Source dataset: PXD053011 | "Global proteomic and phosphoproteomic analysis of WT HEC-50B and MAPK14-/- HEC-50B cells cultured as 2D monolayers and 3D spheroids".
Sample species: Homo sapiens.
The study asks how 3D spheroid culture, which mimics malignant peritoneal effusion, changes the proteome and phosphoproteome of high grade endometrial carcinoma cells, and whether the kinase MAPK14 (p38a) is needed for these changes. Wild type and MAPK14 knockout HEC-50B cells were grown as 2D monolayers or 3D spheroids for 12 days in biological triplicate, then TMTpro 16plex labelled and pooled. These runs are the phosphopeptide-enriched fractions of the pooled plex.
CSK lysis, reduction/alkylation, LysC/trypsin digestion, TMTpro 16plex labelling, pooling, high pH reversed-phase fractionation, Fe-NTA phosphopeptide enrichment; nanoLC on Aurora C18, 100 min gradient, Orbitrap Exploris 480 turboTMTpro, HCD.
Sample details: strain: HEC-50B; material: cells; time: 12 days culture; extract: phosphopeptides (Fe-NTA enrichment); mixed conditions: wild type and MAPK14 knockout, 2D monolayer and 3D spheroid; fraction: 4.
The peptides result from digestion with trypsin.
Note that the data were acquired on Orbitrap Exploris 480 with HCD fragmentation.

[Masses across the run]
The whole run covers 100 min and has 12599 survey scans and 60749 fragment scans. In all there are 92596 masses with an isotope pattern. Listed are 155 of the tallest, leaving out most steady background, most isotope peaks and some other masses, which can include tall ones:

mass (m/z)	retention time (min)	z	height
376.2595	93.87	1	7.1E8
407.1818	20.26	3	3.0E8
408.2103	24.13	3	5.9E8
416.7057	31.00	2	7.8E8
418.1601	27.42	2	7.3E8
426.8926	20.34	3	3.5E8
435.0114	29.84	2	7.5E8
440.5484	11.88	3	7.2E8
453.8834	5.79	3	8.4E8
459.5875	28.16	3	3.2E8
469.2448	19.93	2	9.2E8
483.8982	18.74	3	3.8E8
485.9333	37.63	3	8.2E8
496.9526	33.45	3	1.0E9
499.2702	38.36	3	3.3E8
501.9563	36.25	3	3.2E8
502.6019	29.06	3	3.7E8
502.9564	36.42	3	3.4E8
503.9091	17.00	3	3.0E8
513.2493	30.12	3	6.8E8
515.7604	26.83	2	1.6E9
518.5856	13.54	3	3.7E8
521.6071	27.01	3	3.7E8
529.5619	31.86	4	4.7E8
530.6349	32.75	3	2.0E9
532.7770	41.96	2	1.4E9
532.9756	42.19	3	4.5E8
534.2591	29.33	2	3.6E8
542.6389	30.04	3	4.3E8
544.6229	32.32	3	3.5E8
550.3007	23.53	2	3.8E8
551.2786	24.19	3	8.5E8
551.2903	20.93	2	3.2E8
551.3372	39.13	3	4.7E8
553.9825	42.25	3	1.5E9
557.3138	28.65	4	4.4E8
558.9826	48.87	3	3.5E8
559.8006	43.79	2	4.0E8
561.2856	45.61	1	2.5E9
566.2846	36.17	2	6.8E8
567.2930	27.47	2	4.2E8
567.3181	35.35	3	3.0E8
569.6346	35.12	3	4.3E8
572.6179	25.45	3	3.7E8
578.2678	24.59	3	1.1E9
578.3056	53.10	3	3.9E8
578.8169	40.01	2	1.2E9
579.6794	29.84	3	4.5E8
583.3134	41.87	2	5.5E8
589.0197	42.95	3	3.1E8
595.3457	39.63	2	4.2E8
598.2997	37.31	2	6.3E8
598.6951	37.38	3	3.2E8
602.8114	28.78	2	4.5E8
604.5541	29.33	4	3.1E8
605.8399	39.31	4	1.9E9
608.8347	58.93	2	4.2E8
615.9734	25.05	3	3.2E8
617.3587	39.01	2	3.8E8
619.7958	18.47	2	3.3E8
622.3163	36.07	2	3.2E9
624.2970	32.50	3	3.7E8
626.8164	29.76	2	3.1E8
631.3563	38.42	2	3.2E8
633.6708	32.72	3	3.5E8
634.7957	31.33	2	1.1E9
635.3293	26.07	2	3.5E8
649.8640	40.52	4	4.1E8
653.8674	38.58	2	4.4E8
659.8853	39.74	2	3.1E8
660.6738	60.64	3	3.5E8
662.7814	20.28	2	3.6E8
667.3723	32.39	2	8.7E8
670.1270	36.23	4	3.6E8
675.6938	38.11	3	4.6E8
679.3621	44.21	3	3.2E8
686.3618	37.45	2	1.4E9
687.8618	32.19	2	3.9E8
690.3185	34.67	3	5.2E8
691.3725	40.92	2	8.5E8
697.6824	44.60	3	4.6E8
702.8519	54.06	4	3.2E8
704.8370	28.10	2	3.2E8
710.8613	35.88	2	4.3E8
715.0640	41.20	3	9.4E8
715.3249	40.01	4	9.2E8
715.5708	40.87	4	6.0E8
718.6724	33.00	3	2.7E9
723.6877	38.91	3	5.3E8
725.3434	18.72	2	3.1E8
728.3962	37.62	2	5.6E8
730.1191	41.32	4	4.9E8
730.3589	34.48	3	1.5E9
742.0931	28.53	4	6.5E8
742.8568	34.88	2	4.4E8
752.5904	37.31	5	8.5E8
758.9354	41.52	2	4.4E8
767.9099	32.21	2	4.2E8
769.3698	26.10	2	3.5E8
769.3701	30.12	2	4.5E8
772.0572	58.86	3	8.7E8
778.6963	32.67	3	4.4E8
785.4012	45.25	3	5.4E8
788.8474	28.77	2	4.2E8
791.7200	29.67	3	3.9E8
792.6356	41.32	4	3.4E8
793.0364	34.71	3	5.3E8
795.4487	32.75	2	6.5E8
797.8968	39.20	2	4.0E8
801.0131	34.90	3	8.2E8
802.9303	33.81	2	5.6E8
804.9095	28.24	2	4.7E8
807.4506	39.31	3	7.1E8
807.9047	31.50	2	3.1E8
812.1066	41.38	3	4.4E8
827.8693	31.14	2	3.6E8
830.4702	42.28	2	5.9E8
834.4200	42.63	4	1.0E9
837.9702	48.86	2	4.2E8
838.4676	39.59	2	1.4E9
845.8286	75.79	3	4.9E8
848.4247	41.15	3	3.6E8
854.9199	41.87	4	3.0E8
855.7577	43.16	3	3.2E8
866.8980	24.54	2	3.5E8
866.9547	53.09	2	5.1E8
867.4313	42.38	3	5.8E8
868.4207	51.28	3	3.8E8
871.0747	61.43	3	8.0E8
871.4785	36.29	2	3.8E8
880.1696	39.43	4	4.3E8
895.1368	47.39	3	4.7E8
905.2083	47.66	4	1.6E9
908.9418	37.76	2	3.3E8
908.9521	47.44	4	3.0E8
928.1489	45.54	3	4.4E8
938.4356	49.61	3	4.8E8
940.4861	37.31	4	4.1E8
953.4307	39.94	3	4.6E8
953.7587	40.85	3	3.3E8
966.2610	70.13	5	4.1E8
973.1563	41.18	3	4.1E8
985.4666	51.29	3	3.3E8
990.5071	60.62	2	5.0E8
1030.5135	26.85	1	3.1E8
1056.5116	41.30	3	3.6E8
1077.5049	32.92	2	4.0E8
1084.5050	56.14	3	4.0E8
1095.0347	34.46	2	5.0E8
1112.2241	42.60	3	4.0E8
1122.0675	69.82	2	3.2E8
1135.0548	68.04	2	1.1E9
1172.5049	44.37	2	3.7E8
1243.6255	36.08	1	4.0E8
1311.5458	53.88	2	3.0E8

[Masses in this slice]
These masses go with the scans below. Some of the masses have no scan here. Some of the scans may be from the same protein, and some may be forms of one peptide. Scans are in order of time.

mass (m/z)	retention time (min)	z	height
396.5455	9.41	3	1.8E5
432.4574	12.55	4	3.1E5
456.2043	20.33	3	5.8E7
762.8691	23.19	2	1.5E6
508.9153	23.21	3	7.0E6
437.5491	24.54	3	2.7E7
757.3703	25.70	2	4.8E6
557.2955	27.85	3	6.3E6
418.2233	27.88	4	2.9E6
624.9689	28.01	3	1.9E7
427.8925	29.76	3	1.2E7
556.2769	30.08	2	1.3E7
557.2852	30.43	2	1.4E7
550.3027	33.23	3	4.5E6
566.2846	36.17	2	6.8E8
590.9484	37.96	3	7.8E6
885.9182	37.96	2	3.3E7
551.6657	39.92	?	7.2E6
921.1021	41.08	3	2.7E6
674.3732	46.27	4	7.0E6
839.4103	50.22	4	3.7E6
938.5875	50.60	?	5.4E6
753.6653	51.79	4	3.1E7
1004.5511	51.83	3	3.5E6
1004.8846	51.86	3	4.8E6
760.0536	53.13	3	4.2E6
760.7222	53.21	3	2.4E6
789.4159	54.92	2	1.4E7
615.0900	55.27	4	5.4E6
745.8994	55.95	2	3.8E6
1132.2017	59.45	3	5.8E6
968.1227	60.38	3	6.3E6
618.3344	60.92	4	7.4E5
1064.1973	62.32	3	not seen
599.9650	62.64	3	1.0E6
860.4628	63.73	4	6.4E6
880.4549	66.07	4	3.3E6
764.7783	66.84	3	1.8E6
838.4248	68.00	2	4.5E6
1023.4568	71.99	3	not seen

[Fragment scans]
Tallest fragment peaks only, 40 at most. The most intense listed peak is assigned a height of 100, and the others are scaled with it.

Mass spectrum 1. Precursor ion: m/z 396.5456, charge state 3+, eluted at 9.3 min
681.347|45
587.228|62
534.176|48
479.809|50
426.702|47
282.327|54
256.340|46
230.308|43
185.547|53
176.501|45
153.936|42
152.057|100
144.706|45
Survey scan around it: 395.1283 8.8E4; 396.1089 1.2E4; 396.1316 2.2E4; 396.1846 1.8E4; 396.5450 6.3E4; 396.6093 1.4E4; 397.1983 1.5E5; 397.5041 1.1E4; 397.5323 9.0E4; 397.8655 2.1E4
Fragment assignments: no ion series assigned
Putative peptide: unknown

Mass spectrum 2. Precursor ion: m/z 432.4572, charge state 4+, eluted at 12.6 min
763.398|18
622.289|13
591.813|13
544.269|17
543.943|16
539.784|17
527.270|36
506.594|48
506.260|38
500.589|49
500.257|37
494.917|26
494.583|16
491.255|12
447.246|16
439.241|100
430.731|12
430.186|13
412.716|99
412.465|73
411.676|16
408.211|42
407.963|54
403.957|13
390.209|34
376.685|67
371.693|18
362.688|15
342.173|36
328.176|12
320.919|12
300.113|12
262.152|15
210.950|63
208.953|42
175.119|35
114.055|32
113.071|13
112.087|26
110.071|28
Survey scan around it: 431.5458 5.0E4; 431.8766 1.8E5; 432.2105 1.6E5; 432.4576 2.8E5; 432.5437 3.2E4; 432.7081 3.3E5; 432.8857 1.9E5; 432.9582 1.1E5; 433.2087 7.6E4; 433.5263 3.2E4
Fragment assignments: y_7^2+ 439.241 | b_6-98^2+ 376.685 | precursor-98^4+ 407.963 | precursor-98^4+ isotope 408.211 | y_4 527.270 | b_5^2+ 342.173 | y_1 175.119 | y_3 390.209 | b_1 114.055 | imm(H) 110.071 | imm(R-17) 112.087 | y_6-17 763.398 | y_2 262.152 | b_3 430.186 | y_7-17^2+ 430.731
Putative peptide: [Acetyl]-AC[Carbamidomethyl]RPRS[Phospho]PPRHQSR, almost certain

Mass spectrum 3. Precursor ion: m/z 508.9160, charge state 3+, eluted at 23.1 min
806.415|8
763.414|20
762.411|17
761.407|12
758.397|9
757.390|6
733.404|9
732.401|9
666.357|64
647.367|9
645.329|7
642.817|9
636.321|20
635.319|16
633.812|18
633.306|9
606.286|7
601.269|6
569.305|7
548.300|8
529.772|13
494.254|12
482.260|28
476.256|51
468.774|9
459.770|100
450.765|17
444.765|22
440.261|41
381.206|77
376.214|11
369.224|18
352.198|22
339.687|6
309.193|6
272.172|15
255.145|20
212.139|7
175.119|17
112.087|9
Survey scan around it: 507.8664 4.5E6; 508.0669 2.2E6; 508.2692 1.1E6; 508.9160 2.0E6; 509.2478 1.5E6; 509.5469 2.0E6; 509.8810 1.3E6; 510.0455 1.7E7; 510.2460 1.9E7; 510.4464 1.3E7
Fragment assignments: b_4-98^2+ 381.206 | y_6 666.357 | precursor-98^3+ 476.256 | y_4 440.261 | y_3-17 352.198 | y_2-17 255.145 | y_3 369.224 | y_1 175.119 | y_2 272.172 | b_7-98^2+ 529.772 | b_4-98 761.407 | b_6-98^2+ 494.254 | imm(R-17) 112.087 | y_8-98 806.415 | y_5 569.305 | b_3^2+ 339.687
Putative peptide: [TMTpro]-C[Carbamidomethyl]RGT[Phospho]PEAPPR, almost certain

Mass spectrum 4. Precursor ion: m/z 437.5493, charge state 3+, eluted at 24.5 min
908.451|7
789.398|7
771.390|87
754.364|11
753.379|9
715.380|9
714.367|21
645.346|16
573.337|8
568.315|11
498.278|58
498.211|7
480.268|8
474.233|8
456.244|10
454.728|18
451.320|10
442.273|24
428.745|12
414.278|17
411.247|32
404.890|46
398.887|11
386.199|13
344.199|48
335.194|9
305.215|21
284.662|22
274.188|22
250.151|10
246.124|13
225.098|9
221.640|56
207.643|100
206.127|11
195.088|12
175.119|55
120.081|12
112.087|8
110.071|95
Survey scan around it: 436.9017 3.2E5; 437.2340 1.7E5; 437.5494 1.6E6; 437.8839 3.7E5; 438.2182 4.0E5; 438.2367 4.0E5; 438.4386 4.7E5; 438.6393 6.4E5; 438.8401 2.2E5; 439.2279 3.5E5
Fragment assignments: imm(H) 110.071 | y_7-98 771.390 | y_4 498.278 | b_1^2+ 221.640 | y_1 175.119 | precursor-98^3+ 404.890 | y_3 411.247 | b_1 442.273 | y_2 274.188 | b_3-98^2+ 284.662 | intact tag 305.215 | y_6-98 714.367 | a_1 414.278 | y_5 645.346 | y_7-98^2+ 386.199 | imm(F) 120.081 | y_3^2+ 206.127 | b_3-98 568.315 | b_2^2+ 250.151 | b_4-98 715.380 | int SH 225.098 | imm(R-17) 112.087 | y_4-18 480.268
Putative peptide: [TMTpro]-HGS[Phospho]FSHVR, almost certain

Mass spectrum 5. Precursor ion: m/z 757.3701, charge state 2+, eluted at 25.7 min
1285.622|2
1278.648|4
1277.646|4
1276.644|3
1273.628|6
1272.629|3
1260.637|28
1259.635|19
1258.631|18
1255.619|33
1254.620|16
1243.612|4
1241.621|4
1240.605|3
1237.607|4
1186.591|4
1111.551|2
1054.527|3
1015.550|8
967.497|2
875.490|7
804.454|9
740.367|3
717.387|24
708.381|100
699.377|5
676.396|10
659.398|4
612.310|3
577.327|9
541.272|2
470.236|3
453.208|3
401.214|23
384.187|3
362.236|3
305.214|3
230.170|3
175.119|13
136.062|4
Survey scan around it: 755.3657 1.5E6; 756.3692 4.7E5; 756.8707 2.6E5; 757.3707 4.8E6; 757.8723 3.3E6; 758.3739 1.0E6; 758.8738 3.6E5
Fragment assignments: precursor-98^2+ 708.381 | y_3 401.214 | y_1 175.119 | b_5 676.396 | b_6 804.454 | b_4 577.327 | b_9-98 1015.550 | b_7 875.490 | y_3-17 384.187 | y_4-98 470.236 | y_11-98 1054.527 | y_6-98 612.310 | b_1 362.236 | intact tag 305.214 | y_7-98 740.367 | y_5-98 541.272 | y_10-98 967.497
Putative peptide: [TMTpro]-GSGAVQAAS[Phospho]PER, almost certain

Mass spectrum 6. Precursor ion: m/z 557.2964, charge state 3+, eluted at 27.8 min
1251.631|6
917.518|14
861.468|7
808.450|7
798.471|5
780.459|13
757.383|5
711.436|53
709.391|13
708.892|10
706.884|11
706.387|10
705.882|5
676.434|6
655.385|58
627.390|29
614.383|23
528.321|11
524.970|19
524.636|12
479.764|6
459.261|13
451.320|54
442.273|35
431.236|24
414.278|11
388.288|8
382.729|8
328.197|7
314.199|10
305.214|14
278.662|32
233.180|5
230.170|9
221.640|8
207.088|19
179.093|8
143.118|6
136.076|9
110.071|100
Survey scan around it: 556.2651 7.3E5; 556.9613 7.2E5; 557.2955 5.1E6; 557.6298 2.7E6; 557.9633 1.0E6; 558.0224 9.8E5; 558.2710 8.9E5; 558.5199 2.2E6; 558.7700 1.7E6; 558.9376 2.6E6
Fragment assignments: imm(H) 110.071 | b_3 655.385 | y_1 451.320 | y_3 711.436 | b_1 442.273 | b_2^2+ 278.662 | a_3 627.390 | b_5-98^2+ 431.236 | y_2 614.383 | precursor-98^3+ isotope 524.970 | y_5-98 917.518 | intact tag 305.214 | y_5-98^2+ 459.261 | y_4-98 780.459 | precursor-98^3+ 524.636 | a_1 414.278 | a_2 528.321 | imm(Y) 136.076 | b_1^2+ 221.640 | b_3^2+ 328.197 | b_5-98 861.468 | b_6-98^2+ 479.764
Putative peptide: [TMTpro]-HNVHS[Phospho]PYK[TMTpro], almost certain

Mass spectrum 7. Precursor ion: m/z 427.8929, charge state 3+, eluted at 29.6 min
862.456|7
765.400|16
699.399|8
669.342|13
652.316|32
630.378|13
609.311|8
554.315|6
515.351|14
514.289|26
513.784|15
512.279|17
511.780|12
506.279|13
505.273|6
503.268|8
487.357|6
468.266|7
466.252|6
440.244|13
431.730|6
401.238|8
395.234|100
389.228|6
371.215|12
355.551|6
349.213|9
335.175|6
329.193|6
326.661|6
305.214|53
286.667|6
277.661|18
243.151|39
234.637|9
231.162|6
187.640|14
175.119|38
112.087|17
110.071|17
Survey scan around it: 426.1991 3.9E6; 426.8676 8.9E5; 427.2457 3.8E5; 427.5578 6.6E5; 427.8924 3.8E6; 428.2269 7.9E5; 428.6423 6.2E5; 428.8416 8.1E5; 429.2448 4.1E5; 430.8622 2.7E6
Fragment assignments: precursor-98^3+ 395.234 | intact tag 305.214 | y_4^2+ 243.151 | y_1 175.119 | y_5-98^2+ 277.661 | imm(R-17) 112.087 | b_2 515.351 | y_6-98 669.342 | b_3 630.378 | y_3-17 371.215 | y_4-17^2+ 234.637 | b_4-98 699.399 | y_4-17 468.266 | y_5-98 554.315 | a_2 487.357 | y_6-98^2+ 335.175
Putative peptide: [TMTpro]-PLDS[Phospho]PGRR, almost certain

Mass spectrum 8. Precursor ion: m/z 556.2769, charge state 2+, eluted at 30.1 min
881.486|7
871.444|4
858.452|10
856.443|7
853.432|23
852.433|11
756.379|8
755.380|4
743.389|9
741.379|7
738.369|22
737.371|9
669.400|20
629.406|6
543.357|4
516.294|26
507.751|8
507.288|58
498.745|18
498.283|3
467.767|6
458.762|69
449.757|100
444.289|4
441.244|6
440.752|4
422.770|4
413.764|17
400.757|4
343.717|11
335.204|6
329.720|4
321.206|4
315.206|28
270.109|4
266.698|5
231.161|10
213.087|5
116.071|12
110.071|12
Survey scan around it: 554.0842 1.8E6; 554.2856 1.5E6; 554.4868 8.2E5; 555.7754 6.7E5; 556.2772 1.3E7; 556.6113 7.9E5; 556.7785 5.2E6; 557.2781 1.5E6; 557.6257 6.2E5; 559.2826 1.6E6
Fragment assignments: b_6-98^2+ 449.757 | precursor-98^2+ 507.288 | b_6^2+ 498.745 | y_1 116.071 | b_4-98^2+ 343.717 | b_3-98 629.406 | y_2-18 213.087 | int GPD 270.109 | b_2-17 543.357
Putative peptide: [TMTpro]-RVS[Phospho]GPDP, almost certain

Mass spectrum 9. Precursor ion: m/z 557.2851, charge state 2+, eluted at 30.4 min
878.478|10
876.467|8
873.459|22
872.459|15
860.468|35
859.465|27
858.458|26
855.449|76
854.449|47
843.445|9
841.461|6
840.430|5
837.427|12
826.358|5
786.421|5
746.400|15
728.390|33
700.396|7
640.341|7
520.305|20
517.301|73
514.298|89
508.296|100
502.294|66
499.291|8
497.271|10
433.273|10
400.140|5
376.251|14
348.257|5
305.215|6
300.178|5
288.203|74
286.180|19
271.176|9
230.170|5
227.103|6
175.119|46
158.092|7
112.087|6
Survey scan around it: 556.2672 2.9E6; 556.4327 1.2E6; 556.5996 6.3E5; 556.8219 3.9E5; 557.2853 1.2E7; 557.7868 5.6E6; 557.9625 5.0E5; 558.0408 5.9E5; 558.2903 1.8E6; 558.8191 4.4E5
Fragment assignments: precursor-98^2+ 508.296 | y_4 514.298 | y_2 288.203 | b_3-98 502.294 | y_1 175.119 | b_5-98 728.390 | b_1 376.251 | y_4-17 497.271 | b_2 433.273 | y_2-17 271.176 | y_1-17 158.092 | y_6-98 640.341 | int PE 227.103 | imm(R-17) 112.087 | intact tag 305.215 | a_1 348.257
Putative peptide: [TMTpro]-AGS[Phospho]PELR, almost certain

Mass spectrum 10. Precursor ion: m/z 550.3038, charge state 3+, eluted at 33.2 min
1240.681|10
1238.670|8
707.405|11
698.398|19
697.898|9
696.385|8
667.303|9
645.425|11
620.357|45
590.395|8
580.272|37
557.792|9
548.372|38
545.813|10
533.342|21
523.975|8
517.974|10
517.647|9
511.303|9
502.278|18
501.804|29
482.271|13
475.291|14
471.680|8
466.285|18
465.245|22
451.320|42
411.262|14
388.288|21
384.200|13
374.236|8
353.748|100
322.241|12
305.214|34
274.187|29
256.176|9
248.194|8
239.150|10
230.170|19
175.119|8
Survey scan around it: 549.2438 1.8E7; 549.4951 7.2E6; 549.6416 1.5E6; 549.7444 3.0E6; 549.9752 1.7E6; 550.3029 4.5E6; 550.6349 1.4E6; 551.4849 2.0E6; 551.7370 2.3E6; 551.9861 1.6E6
Fragment assignments: b_3 620.357 | y_1 451.320 | y_2 548.372 | intact tag 305.214 | b_7-98^2+ 502.278 | y_6-98^2+ 466.285 | precursor-98^3+ 517.647
Putative peptide: [TMTpro]-SLDTRGS[Phospho]PK[TMTpro], about even

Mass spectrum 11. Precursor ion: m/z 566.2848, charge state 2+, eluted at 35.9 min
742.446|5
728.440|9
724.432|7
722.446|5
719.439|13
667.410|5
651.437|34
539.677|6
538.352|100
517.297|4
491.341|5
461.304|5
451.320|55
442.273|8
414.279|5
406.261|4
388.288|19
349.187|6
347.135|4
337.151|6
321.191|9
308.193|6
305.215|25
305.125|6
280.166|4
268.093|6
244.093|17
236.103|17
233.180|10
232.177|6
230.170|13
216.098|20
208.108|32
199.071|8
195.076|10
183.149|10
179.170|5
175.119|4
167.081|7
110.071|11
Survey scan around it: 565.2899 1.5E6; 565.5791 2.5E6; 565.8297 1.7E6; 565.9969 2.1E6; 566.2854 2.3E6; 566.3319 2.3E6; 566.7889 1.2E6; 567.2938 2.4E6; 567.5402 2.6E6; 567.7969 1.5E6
Fragment assignments: y_2 538.352 | y_1 451.320 | y_3 651.437 | intact tag 305.215 | b_2-18 199.071 | precursor-98^2+ 517.297
Putative peptide: [Acetyl]-SSS[Phospho]PLSK[TMTpro], about even / [Acetyl]-SS[Phospho]SPLSK[TMTpro], less likely / [Acetyl]-S[Phospho]SSPLSK[TMTpro], less likely
Same sequence; the site is what is uncertain.

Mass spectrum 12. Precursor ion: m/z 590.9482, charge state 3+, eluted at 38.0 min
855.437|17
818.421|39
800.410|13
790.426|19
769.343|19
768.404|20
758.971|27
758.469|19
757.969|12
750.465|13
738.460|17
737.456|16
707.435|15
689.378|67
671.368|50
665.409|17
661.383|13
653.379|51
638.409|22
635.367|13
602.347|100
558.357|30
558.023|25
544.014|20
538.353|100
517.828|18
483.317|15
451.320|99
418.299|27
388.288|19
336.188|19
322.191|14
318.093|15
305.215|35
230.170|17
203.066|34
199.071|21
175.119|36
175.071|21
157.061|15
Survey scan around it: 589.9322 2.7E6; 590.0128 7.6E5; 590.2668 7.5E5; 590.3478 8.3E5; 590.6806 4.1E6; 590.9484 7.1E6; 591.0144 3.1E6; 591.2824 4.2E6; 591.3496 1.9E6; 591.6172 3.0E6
Fragment assignments: b_3-98 602.347 | y_2 538.353 | y_1 451.320 | b_4-98 689.378 | y_3 653.379 | b_5-98 818.421 | intact tag 305.215 | int DS 203.066 | b_1 418.299 | int DS-28 175.071 | y_4 768.404 | b_4-18 769.343 | y_5 855.437 | int SDD 318.093 | y_3-18 635.367
Putative peptide: [TMTpro]-LS[Phospho]DSESDDSK[TMTpro], highly likely

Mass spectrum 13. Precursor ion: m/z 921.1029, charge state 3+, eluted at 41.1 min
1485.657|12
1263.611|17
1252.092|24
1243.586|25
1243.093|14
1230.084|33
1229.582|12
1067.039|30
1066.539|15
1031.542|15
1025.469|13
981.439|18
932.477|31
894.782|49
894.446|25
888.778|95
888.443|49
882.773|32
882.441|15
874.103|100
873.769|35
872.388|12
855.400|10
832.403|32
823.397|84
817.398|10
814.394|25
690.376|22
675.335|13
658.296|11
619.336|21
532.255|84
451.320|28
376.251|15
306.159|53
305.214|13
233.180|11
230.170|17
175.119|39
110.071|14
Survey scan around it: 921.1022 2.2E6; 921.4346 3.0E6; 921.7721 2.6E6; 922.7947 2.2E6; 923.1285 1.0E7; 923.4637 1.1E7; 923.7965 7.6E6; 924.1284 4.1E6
Fragment assignments: precursor-98^3+ isotope 888.778 | y_4 532.255 | y_2 306.159 | precursor-98^3+ 888.443 | y_1 175.119 | b_7 932.477 | b_19-98^2+ isotope 1067.039 | b_4 690.376 | b_3 619.336 | b_19-98^2+ 1066.539 | b_8 1031.542 | b_1 376.251 | y_12-98^2+ 675.335 | intact tag 305.214 | y_9-98 1025.469
Putative peptide: [TMTpro]-ANEAGGQVGPEAPRPPETS[Phospho]PEMR, highly likely

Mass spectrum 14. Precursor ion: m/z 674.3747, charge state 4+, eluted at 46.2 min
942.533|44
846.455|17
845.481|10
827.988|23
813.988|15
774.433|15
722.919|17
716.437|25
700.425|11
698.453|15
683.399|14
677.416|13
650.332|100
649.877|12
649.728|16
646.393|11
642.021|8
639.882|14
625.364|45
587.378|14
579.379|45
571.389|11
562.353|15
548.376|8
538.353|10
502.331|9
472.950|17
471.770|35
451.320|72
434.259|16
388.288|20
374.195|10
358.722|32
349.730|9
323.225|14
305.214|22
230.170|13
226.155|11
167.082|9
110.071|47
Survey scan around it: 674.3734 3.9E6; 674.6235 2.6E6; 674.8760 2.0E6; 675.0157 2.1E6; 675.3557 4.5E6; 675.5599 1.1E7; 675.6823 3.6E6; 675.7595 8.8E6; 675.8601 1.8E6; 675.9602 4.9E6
Fragment assignments: b_3 650.332 | y_1 451.320 | imm(H) 110.071 | y_8^2+ 625.364 | y_2 579.379 | y_5 942.533 | y_5^2+ 471.770 | y_3^2+ 358.722 | y_3 716.437 | b_10-98^2+ 827.988 | intact tag 305.214 | b_5 846.455 | b_8-98^2+ 722.919 | b_1 434.259 | y_2-17 562.353 | b_6^2+ 639.882 | precursor-98^4+ 649.877 | y_4 845.481
Putative peptide: [TMTpro]-ETDPVK[TMTpro]S[Phospho]PPLPEHQK[TMTpro], almost certain

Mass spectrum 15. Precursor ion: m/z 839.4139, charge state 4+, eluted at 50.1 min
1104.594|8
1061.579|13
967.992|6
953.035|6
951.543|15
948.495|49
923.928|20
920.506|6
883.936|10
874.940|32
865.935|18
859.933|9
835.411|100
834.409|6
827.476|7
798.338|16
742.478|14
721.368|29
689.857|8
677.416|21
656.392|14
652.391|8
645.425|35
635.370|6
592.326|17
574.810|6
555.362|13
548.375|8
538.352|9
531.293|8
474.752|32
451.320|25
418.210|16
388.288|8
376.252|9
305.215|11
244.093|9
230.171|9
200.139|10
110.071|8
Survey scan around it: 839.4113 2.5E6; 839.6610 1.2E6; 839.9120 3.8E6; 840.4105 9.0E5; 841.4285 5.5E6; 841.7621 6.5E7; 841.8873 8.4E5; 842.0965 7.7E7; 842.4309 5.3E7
Fragment assignments: b_5 835.411 | b_6 948.495 | y_14-98^2+ 874.940 | b_4 721.368 | y_1 451.320 | y_14^2+ 923.928 | b_3 592.326 | y_6 951.543 | b_7 1061.579 | intact tag 305.215 | b_1 376.252 | int EN 244.093 | y_2 538.352 | y_3 652.391 | a_6 920.506 | y_16-98^2+ 967.992 | y_3-17 635.370
Putative peptide: [TMTpro]-ASEENLLSSSSVPSADRDSS[Phospho]PTTNSK[TMTpro], more likely than not / [TMTpro]-ASEENLLSSSSVPSADRDS[Phospho]SPTTNSK[TMTpro], less likely / [TMTpro]-ASEENLLSSSSVPS[Phospho]ADRDSSPTTNSK[TMTpro], less likely
Same sequence; the site is what is uncertain.

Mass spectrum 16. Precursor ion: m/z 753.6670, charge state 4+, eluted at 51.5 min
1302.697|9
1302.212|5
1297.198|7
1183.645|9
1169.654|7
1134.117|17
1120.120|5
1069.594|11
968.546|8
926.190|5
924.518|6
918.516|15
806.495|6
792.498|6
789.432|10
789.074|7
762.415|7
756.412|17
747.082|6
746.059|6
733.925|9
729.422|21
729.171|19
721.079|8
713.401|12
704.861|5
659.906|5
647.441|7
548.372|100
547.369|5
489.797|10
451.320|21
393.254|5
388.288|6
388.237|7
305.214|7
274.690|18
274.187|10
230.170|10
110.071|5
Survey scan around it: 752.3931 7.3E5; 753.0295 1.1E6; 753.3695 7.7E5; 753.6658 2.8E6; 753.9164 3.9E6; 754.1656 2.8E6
Fragment assignments: y_2 548.372 | precursor-98^4+ isotope 729.422 | y_1 451.320 | precursor-98^4+ 729.171 | y_2^2+ 274.690 | b_16-98^2+ 1134.117 | b_15-98^2+ 1069.594 | y_12-18^2+ 789.432 | b_4-98^2+ 489.797 | b_17-98^2+ 1183.645 | y_9 1302.697 | y_15^2+ 968.546 | b_16^3+ 789.074 | intact tag 305.214 | y_3 647.441 | b_15^3+ 746.059 | y_14-17^2+ 924.518 | b_10-98^2+ 806.495 | b_7-98^2+ 659.906
Putative peptide: [TMTpro]-K[TMTpro]GS[Phospho]DALRPPVPQGEDEVPK[TMTpro], highly likely

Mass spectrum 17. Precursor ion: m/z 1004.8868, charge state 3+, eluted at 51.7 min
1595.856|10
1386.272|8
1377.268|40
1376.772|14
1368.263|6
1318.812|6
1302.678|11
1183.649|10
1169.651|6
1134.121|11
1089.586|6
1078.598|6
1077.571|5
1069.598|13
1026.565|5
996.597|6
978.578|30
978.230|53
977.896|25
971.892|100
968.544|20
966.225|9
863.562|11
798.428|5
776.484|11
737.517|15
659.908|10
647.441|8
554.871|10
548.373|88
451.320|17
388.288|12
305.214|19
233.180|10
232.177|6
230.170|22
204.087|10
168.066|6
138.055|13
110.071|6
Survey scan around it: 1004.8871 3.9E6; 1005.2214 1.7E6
Fragment assignments: precursor-98^3+ 971.892 | y_2 548.373 | b_4-98 978.578 | y_15^2+ 968.544 | intact tag 305.214 | y_1 451.320 | b_1 737.517 | b_15-98^2+ 1069.598 | y_4 776.484 | y_9 1302.678 | b_3-98 863.562 | b_16-98^2+ 1134.121 | b_17-98^2+ 1183.649 | b_7-98^2+ 659.908 | y_12 1595.856 | y_3 647.441 | b_7-98 1318.812 | y_12^2+ 798.428 | y_7 1077.571
Putative peptide: [TMTpro]-K[TMTpro]GS[Phospho]DALRPPVPQGEDEVPK[TMTpro] selected as M+1, almost certain

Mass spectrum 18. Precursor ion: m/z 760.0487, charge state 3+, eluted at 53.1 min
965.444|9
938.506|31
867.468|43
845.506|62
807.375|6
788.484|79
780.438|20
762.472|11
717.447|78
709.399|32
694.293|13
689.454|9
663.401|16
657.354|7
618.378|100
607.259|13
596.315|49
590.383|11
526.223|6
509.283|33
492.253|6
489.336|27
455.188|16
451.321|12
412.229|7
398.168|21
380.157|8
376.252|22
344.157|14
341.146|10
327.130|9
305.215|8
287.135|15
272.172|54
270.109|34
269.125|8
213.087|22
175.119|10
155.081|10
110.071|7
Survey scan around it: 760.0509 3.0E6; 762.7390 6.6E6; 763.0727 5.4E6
Fragment assignments: b_3 618.378 | b_5 788.484 | b_4 717.447 | b_6 845.506 | y_2 272.172 | y_6-98 596.315 | y_9-98 867.468 | int GPD 270.109 | y_5-98 509.283 | y_7-98 709.399 | y_10-98 938.506 | b_2 489.336 | b_1 376.252 | int PD 213.087 | int PDGQ 398.168 | y_8-98 780.438 | int QAS 287.135 | int GQAS 344.157 | y_5 607.259 | y_6 694.293 | a_3 590.383 | y_1 175.119 | int AGPD 341.146 | int GP 155.081 | y_9 965.444 | int GPDG 327.130 | a_4 689.454 | int QAS-18 269.125 | intact tag 305.215 | y_4-98 412.229 | y_7 807.375
Putative peptide: [TMTpro]-ALEVAGPDGQASAISPAS[Phospho]PR, almost certain

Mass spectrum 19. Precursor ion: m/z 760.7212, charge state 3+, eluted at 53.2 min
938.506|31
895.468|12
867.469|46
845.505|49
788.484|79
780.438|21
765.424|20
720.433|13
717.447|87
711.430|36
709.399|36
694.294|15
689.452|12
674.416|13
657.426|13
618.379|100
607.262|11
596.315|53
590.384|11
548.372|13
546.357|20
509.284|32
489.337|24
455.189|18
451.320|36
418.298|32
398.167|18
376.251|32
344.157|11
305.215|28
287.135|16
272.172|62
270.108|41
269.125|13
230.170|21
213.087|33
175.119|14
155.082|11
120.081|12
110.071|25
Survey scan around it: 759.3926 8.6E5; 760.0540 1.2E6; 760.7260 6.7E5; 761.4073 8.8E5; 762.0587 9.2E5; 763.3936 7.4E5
Fragment assignments: b_3 618.379 | b_4 717.447 | b_5 788.484 | y_2 272.172 | y_6-98 596.315 | b_6 845.505 | y_9-98 867.469 | int GPD 270.108 | y_7-98 709.399 | int PD 213.087 | b_1 376.251 | y_5-98 509.284 | y_10-98 938.506 | intact tag 305.215 | b_2 489.337 | y_8-98 780.438 | int PDGQ 398.167 | int QAS 287.135 | y_6 694.294 | y_1 175.119 | int QAS-18 269.125 | a_4 689.452 | int GQAS 344.157 | a_3 590.384 | y_5 607.262 | int GP 155.082
Putative peptide: [TMTpro]-ALEVAGPDGQASAISPAS[Phospho]PR selected as M+2, almost certain

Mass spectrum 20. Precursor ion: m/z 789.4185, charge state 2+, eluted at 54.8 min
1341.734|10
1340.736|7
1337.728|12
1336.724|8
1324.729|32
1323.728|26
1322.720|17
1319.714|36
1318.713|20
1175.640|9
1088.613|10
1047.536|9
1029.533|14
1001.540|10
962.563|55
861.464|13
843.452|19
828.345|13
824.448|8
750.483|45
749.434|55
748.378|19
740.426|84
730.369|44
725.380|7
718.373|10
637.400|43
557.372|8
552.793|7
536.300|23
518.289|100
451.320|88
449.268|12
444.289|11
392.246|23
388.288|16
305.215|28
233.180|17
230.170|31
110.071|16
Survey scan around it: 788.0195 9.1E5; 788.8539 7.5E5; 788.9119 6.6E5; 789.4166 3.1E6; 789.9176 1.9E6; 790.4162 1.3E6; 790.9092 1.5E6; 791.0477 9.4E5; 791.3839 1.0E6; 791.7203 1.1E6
Fragment assignments: b_3-98 518.289 | y_1 451.320 | precursor-98^2+ 740.426 | y_5 962.563 | y_3 750.483 | b_5-98 730.369 | y_2 637.400 | intact tag 305.215 | b_1 392.246 | b_6-98 843.452 | b_7-98 1029.533 | b_5 828.345 | b_2 449.268 | y_7-98 1088.613
Putative peptide: [TMTpro]-SGS[Phospho]PDLWK[TMTpro], almost certain

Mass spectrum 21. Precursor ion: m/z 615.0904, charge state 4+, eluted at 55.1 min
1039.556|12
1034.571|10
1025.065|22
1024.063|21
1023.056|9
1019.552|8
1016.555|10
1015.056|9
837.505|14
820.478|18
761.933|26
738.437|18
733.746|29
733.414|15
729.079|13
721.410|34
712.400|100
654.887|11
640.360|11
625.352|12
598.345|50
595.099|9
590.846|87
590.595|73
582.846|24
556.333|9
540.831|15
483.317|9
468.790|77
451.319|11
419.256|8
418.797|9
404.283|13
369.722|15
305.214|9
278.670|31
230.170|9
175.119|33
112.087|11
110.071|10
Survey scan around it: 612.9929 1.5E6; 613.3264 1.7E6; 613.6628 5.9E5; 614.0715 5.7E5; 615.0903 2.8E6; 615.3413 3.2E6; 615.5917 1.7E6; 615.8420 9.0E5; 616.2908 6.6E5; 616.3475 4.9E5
Fragment assignments: b_7^2+ 712.400 | precursor-98^4+ isotope 590.846 | y_8-98^2+ 468.790 | precursor-98^4+ 590.595 | b_5^2+ 598.345 | y_1 175.119 | y_4^2+ 278.670 | b_8^2+ 761.933 | y_10-98^2+ 582.846 | y_6-98 738.437 | b_4^2+ 540.831 | y_6-98^2+ 369.722 | y_7-98 837.505 | b_1 404.283 | y_5-98 625.352 | b_6^2+ 654.887 | y_11-98^2+ 640.360 | imm(R-17) 112.087 | b_2^2+ 418.797 | b_3^2+ 483.317 | intact tag 305.214 | y_4 556.333 | y_7-98^2+ 419.256
Putative peptide: [TMTpro]-VK[TMTpro]EDDLDVVLS[Phospho]PQRR, almost certain

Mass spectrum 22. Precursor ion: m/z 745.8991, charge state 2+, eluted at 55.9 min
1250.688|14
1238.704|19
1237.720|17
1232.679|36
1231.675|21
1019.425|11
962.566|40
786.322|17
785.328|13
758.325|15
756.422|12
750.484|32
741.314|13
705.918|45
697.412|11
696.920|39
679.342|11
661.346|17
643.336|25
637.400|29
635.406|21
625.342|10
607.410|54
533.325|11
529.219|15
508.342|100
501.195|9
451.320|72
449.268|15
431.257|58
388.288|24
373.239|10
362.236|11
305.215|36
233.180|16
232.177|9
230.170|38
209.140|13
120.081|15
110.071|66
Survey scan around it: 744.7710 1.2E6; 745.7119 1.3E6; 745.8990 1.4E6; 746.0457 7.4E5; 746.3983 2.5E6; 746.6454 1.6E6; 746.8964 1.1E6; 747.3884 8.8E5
Relative to scan 20, the neutral mass is about 87.04 Da lighter. Recurring here: that scan's y_1, y_2, y_3 and y_5. Moved by the same mass: scan 20's b_2 to 362.236 (b_1 here), b_5 to 741.314 (b_4 here).
Fragment assignments: y_1 451.320 | b_2-98 431.257 | y_5 962.566 | intact tag 305.215 | y_3 750.484 | y_2 637.400 | b_4-98 643.336 | b_4 741.314 | b_5-98 756.422 | b_1 362.236
Putative peptide: [TMTpro]-GS[Phospho]PDLWK[TMTpro], almost certain

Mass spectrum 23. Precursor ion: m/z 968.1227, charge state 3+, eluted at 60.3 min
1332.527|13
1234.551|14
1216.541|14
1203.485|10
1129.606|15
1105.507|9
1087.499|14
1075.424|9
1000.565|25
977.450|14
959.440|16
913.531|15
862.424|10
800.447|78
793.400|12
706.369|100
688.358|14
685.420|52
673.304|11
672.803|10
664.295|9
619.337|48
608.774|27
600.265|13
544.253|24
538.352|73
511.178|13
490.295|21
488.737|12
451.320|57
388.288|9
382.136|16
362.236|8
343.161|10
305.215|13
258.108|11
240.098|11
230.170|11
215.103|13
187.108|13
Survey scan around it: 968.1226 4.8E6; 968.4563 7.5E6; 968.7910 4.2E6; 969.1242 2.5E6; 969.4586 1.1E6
Fragment assignments: b_4 706.369 | y_4 800.447 | y_2 538.352 | y_1 451.320 | y_3 685.420 | b_3 619.337 | y_6 1000.565 | b_2 490.295 | y_5 913.531 | y_7 1129.606 | b_7-98 977.450 | b_9-98 1234.551 | b_4-18 688.358 | int VD 215.103 | b_9 1332.527 | intact tag 305.215 | int VD-28 187.108 | b_5 793.400 | int QE-18 240.098 | int QE 258.108 | b_6-98 862.424 | b_8 1203.485 | int QVD 343.161 | b_7 1075.424 | b_8-98 1105.507 | b_1 362.236
Putative peptide: [TMTpro]-GQESSS[Phospho]DQEQVDVESIDFSK[TMTpro], highly likely / [TMTpro]-GQESS[Phospho]SDQEQVDVESIDFSK[TMTpro], less likely
Same sequence; the site is what is uncertain.

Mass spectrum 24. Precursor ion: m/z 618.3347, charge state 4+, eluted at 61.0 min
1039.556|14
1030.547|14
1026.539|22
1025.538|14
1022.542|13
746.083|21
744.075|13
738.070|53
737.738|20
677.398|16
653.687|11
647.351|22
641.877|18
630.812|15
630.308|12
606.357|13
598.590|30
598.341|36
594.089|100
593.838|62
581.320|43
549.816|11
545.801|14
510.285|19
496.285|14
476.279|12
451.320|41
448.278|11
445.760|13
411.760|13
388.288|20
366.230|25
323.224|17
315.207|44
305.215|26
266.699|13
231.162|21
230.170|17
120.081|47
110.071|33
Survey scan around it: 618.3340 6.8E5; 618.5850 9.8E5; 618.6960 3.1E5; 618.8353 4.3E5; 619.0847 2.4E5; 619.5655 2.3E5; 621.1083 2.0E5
Fragment assignments: precursor-98^4+ isotope 594.089 | precursor-98^4+ 593.838 | imm(F) 120.081 | b_3-98^2+ 315.207 | b_8-98^2+ 581.320 | y_1 451.320 | intact tag 305.215 | b_1^2+ 231.162 | b_6-98^2+ 510.285 | y_8^2+ 641.877 | y_9^2+ 677.398 | b_8^2+ isotope 630.812 | b_7-98^2+ 545.801 | y_4^2+ 411.760 | b_5-98^2+ 445.760 | y_7^2+ 606.357 | b_8^2+ 630.308 | y_5^2+ 476.279 | y_6^2+ 549.816
Putative peptide: [TMTpro]-RVS[Phospho]FNEAALFEQSRK[TMTpro], almost certain

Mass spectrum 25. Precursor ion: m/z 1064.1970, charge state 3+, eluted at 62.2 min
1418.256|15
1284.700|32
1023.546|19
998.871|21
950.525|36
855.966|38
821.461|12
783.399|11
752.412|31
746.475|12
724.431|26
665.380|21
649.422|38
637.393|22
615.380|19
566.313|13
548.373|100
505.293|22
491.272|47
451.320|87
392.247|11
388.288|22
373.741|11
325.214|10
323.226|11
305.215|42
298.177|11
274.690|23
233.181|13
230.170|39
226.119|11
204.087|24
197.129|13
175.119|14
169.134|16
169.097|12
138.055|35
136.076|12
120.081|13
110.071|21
Fragment assignments: y_1 451.320 | intact tag 305.215 | b_11-98^2+ 855.966 | y_5 950.525 | y_9-98 1284.700 | b_5 752.412 | y_3 724.431 | y_2 637.393 | b_4 665.380 | b_3 566.313 | b_10^2+ 821.461 | b_1 392.247
Putative peptide: [TMTpro]-SSSVSPSSWK[TMTpro]S[Phospho]PPAS[Phospho]PESWK[TMTpro], almost certain

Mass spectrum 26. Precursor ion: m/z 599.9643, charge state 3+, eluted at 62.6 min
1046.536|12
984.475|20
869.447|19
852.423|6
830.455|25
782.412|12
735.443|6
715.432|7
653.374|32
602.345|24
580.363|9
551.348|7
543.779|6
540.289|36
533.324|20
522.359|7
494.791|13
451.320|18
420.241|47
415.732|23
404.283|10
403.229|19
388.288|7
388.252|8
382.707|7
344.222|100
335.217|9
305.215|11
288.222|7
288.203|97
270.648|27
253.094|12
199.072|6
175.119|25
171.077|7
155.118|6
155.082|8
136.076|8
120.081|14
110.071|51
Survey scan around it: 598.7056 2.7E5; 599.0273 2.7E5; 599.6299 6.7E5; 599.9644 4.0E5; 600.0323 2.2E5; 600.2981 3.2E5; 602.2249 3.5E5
Fragment assignments: y_2 288.203 | imm(H) 110.071 | b_1 420.241 | y_4 540.289 | y_5 653.374 | y_4^2+ 270.648 | b_5-98 830.455 | y_1 175.119 | b_3-98 602.345 | y_8 984.475 | b_2 533.324 | y_7 869.447 | y_3 403.229 | y_6 782.412 | b_7-98 1046.536 | int HD 253.094 | intact tag 305.215 | b_4-98 715.432 | y_6-18^2+ 382.707 | y_7-17 852.423
Putative peptide: [TMTpro]-DIS[Phospho]LDSELHDLR selected as M+1, almost certain

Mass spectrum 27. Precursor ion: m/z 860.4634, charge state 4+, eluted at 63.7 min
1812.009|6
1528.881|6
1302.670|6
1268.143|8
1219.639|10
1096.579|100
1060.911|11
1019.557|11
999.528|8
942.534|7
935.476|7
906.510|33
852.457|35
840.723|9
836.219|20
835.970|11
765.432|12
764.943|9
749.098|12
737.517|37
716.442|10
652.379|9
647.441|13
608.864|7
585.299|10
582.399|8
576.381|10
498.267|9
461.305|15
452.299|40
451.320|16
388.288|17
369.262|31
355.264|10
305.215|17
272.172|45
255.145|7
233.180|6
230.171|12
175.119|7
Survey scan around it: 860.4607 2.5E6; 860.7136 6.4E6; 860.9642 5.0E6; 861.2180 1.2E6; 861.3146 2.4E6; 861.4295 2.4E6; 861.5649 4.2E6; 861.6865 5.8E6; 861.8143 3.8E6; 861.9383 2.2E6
Fragment assignments: y_10 1096.579 | y_2 272.172 | b_3-98^2+ 452.299 | b_1 737.517 | y_8 852.457 | y_13^2+ 906.510 | b_1^2+ 369.262 | precursor-98^4+ isotope 836.219 | intact tag 305.215 | b_9-98^2+ 765.432 | precursor-98^4+ 835.970 | y_15^2+ 1019.557 | y_5 585.299 | int PWK[TMTpro] 716.442 | y_19^2+ 1219.639 | b_7-98^2+ 652.379 | y_11^2+ 764.943 | y_4 498.267 | y_9 999.528 | y_2-17 255.145 | b_6-98^2+ 608.864 | y_1 175.119 | int PEPWK[TMTpro] 942.534 | y_21-98^2+ 1302.670 | y_11 1528.881 | y_13 1812.009
Putative peptide: [TMTpro]-K[TMTpro]PS[Phospho]PSESPEPWK[TMTpro]PFPAVSPEPR, highly likely / [TMTpro]-K[TMTpro]PSPS[Phospho]ESPEPWK[TMTpro]PFPAVSPEPR, less likely
Same sequence; the site is what is uncertain.

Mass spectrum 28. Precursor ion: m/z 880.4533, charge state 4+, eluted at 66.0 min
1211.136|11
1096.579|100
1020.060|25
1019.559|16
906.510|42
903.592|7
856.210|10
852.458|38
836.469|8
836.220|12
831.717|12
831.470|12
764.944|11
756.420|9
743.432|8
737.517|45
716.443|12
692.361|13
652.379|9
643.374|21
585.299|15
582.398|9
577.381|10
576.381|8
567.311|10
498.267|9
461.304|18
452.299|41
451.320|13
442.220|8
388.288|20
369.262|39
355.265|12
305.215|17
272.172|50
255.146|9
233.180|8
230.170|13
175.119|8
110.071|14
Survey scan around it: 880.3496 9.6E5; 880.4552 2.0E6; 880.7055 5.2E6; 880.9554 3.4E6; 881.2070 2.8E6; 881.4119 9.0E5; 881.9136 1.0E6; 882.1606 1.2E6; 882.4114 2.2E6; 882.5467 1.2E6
Relative to scan 27, this peptide measures about 79.96 Da heavier. Shared peaks include that scan's y_2, y_4, y_5, y_8, y_10, y_11^2+, y_13^2+ and y_15^2+.
Fragment assignments: y_10 1096.579 | y_2 272.172 | b_1 737.517 | y_13^2+ 906.510 | b_3-98^2+ 452.299 | b_1^2+ 369.262 | y_8 852.458 | y_15^2+ isotope 1020.060 | intact tag 305.215 | y_15^2+ 1019.559 | y_5 585.299 | b_7-98^2+ 692.361 | int PWK[TMTpro] 716.443 | y_11^2+ 764.944 | y_4 498.267 | y_2-17 255.146 | y_1 175.119 | b_3-98 903.592
Putative peptide: [TMTpro]-K[TMTpro]PS[Phospho]PSES[Phospho]PEPWK[TMTpro]PFPAVSPEPR, more likely than not / [TMTpro]-K[TMTpro]PS[Phospho]PS[Phospho]ESPEPWK[TMTpro]PFPAVSPEPR, less likely / [TMTpro]-K[TMTpro]PSPS[Phospho]ES[Phospho]PEPWK[TMTpro]PFPAVSPEPR, less likely
Same sequence; the site is what is uncertain.

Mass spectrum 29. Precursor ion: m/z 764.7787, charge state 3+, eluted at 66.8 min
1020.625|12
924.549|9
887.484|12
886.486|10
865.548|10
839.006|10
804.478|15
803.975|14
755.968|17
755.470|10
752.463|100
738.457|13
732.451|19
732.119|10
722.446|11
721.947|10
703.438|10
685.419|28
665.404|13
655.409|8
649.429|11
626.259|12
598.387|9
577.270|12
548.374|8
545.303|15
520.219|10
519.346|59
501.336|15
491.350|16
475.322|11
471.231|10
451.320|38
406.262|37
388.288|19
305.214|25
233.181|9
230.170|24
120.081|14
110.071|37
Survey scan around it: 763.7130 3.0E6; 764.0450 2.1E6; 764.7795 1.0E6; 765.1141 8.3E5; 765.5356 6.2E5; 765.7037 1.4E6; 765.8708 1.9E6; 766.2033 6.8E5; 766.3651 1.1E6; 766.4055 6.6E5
Fragment assignments: y_4 752.463 | b_2 519.346 | y_1 451.320 | b_1 406.262 | b_4-98 685.419 | intact tag 305.214 | precursor-98^3+ isotope 732.451 | y_8^2+ isotope 755.968 | a_2 491.350 | b_2-18 501.336 | imm(F) 120.081 | b_7-98^2+ 665.404 | b_8-98^2+ isotope 722.446 | y_6^2+ 649.429 | b_8-98^2+ 721.947 | precursor-98^3+ 732.119 | y_5 865.548 | y_8^2+ 755.470 | y_2 598.387 | y_3 655.409
Putative peptide: [TMTpro]-TLPS[Phospho]PDK[TMTpro]LPGFK[TMTpro], almost certain

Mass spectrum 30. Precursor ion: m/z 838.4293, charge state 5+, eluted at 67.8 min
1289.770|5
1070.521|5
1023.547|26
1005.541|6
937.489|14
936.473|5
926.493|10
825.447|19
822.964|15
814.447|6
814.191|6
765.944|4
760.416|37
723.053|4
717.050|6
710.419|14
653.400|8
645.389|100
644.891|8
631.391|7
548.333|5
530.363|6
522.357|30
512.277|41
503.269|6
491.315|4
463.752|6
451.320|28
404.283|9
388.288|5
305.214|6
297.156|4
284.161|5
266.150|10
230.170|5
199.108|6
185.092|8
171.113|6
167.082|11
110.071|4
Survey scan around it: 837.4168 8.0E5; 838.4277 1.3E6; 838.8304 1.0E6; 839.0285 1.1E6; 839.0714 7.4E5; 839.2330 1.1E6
Fragment assignments: b_4 645.389 | y_7^2+ 512.277 | b_5 760.416 | y_2 522.357 | y_1 451.320 | y_7 1023.547 | y_5 825.447 | b_11^2+ 822.964 | b_13-98^2+ 937.489 | y_4 710.419 | int PS-18 167.082 | int VPS-18 266.150 | y_6 926.493 | b_1 404.283 | int PS 185.092 | y_3 653.400 | intact tag 305.214 | y_7-18^2+ 503.269 | y_7-18 1005.541 | y_6^2+ 463.752 | b_11-17^2+ 814.447 | int PT 199.108 | int PK[TMTpro] 530.363 | int PT-28 171.113 | b_3 548.333 | b_7 1289.770 | b_15^2+ 1070.521 | int VPS 284.161 | b_10^2+ 765.944 | int PAQ 297.156 | b_2 491.315
Putative peptide: [TMTpro]-VSGPDPK[TMTpro]PGSNC[Carbamidomethyl]S[Phospho]PAQSVLSEVPSVPTN[Deamidated]GMAK[TMTpro], highly likely

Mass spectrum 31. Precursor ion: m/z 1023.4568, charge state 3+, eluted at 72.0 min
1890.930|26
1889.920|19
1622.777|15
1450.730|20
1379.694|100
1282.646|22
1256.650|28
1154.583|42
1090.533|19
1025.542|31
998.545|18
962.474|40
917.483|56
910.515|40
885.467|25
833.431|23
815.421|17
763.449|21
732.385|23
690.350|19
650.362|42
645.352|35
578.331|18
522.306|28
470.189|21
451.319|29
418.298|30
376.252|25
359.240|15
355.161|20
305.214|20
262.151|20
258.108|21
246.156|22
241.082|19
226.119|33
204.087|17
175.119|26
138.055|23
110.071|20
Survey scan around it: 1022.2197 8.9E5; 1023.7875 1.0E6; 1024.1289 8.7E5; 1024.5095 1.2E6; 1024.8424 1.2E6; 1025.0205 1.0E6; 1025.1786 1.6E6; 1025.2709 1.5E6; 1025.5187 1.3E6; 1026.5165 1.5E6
Fragment assignments: y_11 1379.694 | y_9 1154.583 | y_5 650.362 | y_7 910.515 | b_7-98 962.474 | b_4-98 645.352 | int PQ 226.119 | y_8 1025.542 | y_4 522.306 | y_1 175.119 | b_1 376.252 | b_6-98 833.431 | b_5-98 732.385 | y_2 246.156 | y_10 1282.646 | int EQ 258.108 | int PQED 470.189 | y_6 763.449 | int PQE 355.161 | intact tag 305.214 | y_12 1450.730 | b_8-98 1090.533 | y_11^2+ 690.350 | y_3 359.240 | y_14 1622.777
Putative peptide: [TMTpro]-AAS[Phospho]ESTEQEEGDAPQEDFIQYIAR, about even / [TMTpro]-AASES[Phospho]TEQEEGDAPQEDFIQYIAR, less likely / [TMTpro]-AASEST[Phospho]EQEEGDAPQEDFIQYIAR, less likely
Same sequence; the site is what is uncertain.

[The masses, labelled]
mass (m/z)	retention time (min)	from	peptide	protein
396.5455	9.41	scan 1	unknown	-
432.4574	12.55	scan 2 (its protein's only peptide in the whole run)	[Acetyl]-AC[Carbamidomethyl]RPRS[Phospho]PPRHQSR	SLBP (rests on one peptide)
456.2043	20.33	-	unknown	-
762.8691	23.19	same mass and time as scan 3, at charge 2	[TMTpro]-C[Carbamidomethyl]RGT[Phospho]PEAPPR	EHBP1L1
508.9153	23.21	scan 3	[TMTpro]-C[Carbamidomethyl]RGT[Phospho]PEAPPR	EHBP1L1
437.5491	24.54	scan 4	[TMTpro]-HGS[Phospho]FSHVR	EHBP1L1
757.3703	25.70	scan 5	[TMTpro]-GSGAVQAAS[Phospho]PER	YRDC
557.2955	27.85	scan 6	[TMTpro]-HNVHS[Phospho]PYK[TMTpro]	CHAMP1
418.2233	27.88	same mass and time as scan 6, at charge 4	[TMTpro]-HNVHS[Phospho]PYK[TMTpro]	CHAMP1
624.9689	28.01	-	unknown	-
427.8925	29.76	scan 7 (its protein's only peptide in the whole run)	[TMTpro]-PLDS[Phospho]PGRR	TRIP11 (rests on one peptide)
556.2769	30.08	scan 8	[TMTpro]-RVS[Phospho]GPDP	UBA1
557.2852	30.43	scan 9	[TMTpro]-AGS[Phospho]PELR	CHAMP1 (or a close relative)
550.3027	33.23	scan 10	[TMTpro]-SLDTRGS[Phospho]PK[TMTpro] (uncertain)	CBARP, if the peptide is right
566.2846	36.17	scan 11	[Acetyl]-SSS[Phospho]PLSK[TMTpro] (site uncertain)	UBA1 (or a close relative)
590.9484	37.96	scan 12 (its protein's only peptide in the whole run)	[TMTpro]-LS[Phospho]DSESDDSK[TMTpro]	CBX3 (rests on one peptide)
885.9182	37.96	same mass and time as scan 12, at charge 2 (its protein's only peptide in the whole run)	[TMTpro]-LS[Phospho]DSESDDSK[TMTpro]	CBX3 (rests on one peptide)
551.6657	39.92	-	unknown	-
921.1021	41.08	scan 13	[TMTpro]-ANEAGGQVGPEAPRPPETS[Phospho]PEMR	EHBP1L1
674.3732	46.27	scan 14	[TMTpro]-ETDPVK[TMTpro]S[Phospho]PPLPEHQK[TMTpro]	CHAMP1
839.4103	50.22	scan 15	[TMTpro]-ASEENLLSSSSVPSADRDSS[Phospho]PTTNSK[TMTpro] (site uncertain)	EIF4ENIF1
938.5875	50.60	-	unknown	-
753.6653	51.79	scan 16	[TMTpro]-K[TMTpro]GS[Phospho]DALRPPVPQGEDEVPK[TMTpro]	EHBP1L1
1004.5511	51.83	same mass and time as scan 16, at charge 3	[TMTpro]-K[TMTpro]GS[Phospho]DALRPPVPQGEDEVPK[TMTpro]	EHBP1L1
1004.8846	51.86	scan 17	[TMTpro]-K[TMTpro]GS[Phospho]DALRPPVPQGEDEVPK[TMTpro] selected as M+1	EHBP1L1
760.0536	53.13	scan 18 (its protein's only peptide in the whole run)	[TMTpro]-ALEVAGPDGQASAISPAS[Phospho]PR	BRME1 (rests on one peptide)
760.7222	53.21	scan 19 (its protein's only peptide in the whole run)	[TMTpro]-ALEVAGPDGQASAISPAS[Phospho]PR selected as M+2	BRME1 (rests on one peptide)
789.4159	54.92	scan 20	[TMTpro]-SGS[Phospho]PDLWK[TMTpro]	CHAMP1
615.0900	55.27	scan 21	[TMTpro]-VK[TMTpro]EDDLDVVLS[Phospho]PQRR	EIF4ENIF1
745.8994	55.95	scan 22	[TMTpro]-GS[Phospho]PDLWK[TMTpro]	CHAMP1 (or a close relative)
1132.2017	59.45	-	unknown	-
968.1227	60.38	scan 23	[TMTpro]-GQESSS[Phospho]DQEQVDVESIDFSK[TMTpro] (site uncertain)	CHAMP1
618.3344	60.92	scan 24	[TMTpro]-RVS[Phospho]FNEAALFEQSRK[TMTpro]	CBARP
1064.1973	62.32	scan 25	[TMTpro]-SSSVSPSSWK[TMTpro]S[Phospho]PPAS[Phospho]PESWK[TMTpro]	CHAMP1
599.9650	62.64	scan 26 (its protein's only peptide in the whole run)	[TMTpro]-DIS[Phospho]LDSELHDLR selected as M+1	TRIP11 (rests on one peptide)
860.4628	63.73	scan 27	[TMTpro]-K[TMTpro]PS[Phospho]PSESPEPWK[TMTpro]PFPAVSPEPR (site uncertain)	CHAMP1
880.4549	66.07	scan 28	[TMTpro]-K[TMTpro]PS[Phospho]PSES[Phospho]PEPWK[TMTpro]PFPAVSPEPR (site uncertain)	CHAMP1
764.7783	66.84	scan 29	[TMTpro]-TLPS[Phospho]PDK[TMTpro]LPGFK[TMTpro]	UBA1
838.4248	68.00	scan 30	[TMTpro]-VSGPDPK[TMTpro]PGSNC[Carbamidomethyl]S[Phospho]PAQSVLSEVPSVPTN[Deamidated]GMAK[TMTpro]	UBA1
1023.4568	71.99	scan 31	[TMTpro]-AAS[Phospho]ESTEQEEGDAPQEDFIQYIAR (site uncertain)	CBARP

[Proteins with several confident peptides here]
- Scans 3, 4, 13, 16 and 17: 4 peptides of EH domain-binding protein 1-like protein 1 (EHBP1L1, Q8N3D4). These scans cover residues 267-289, 308-326, 451-460 and 1271-1278 of its 1523 residues.
- Scans 6, 9, 14, 20, 22, 23, 25, 27 and 28: 8 peptides of Chromosome alignment-maintaining phosphoprotein 1 (CHAMP1, Q96JM3). These scans cover residues 102-116, 280-301, 372-391, 434-440, 443-450, 648-667 and 732-739 of its 812 residues. 2 of the peptides could also come from a close relative.
- Scans 7 and 26: 2 peptides of Thyroid receptor-interacting protein 11 (TRIP11, Q15643). These scans cover residues 462-473 and 1888-1895 of its 1979 residues.
- Scans 8, 11, 29 and 30: 4 peptides of Ubiquitin-like modifier-activating enzyme 1 (UBA1, P22314). These scans cover residues 2-8, 11-43 and 832-843 of its 1058 residues. 1 of the peptides could also come from a close relative.
- Scans 15 and 21: 2 peptides of Eukaryotic translation initiation factor 4E transporter (EIF4ENIF1, Q9NRA8). These scans cover residues 105-119 and 733-758 of its 985 residues.
- Scans 24 and 31: 2 peptides of Voltage-dependent calcium channel beta subunit-associated regulatory protein (CBARP, Q8N350). These scans cover residues 131-145 and 339-362 of its 705 residues. Scan 10 may belong here too.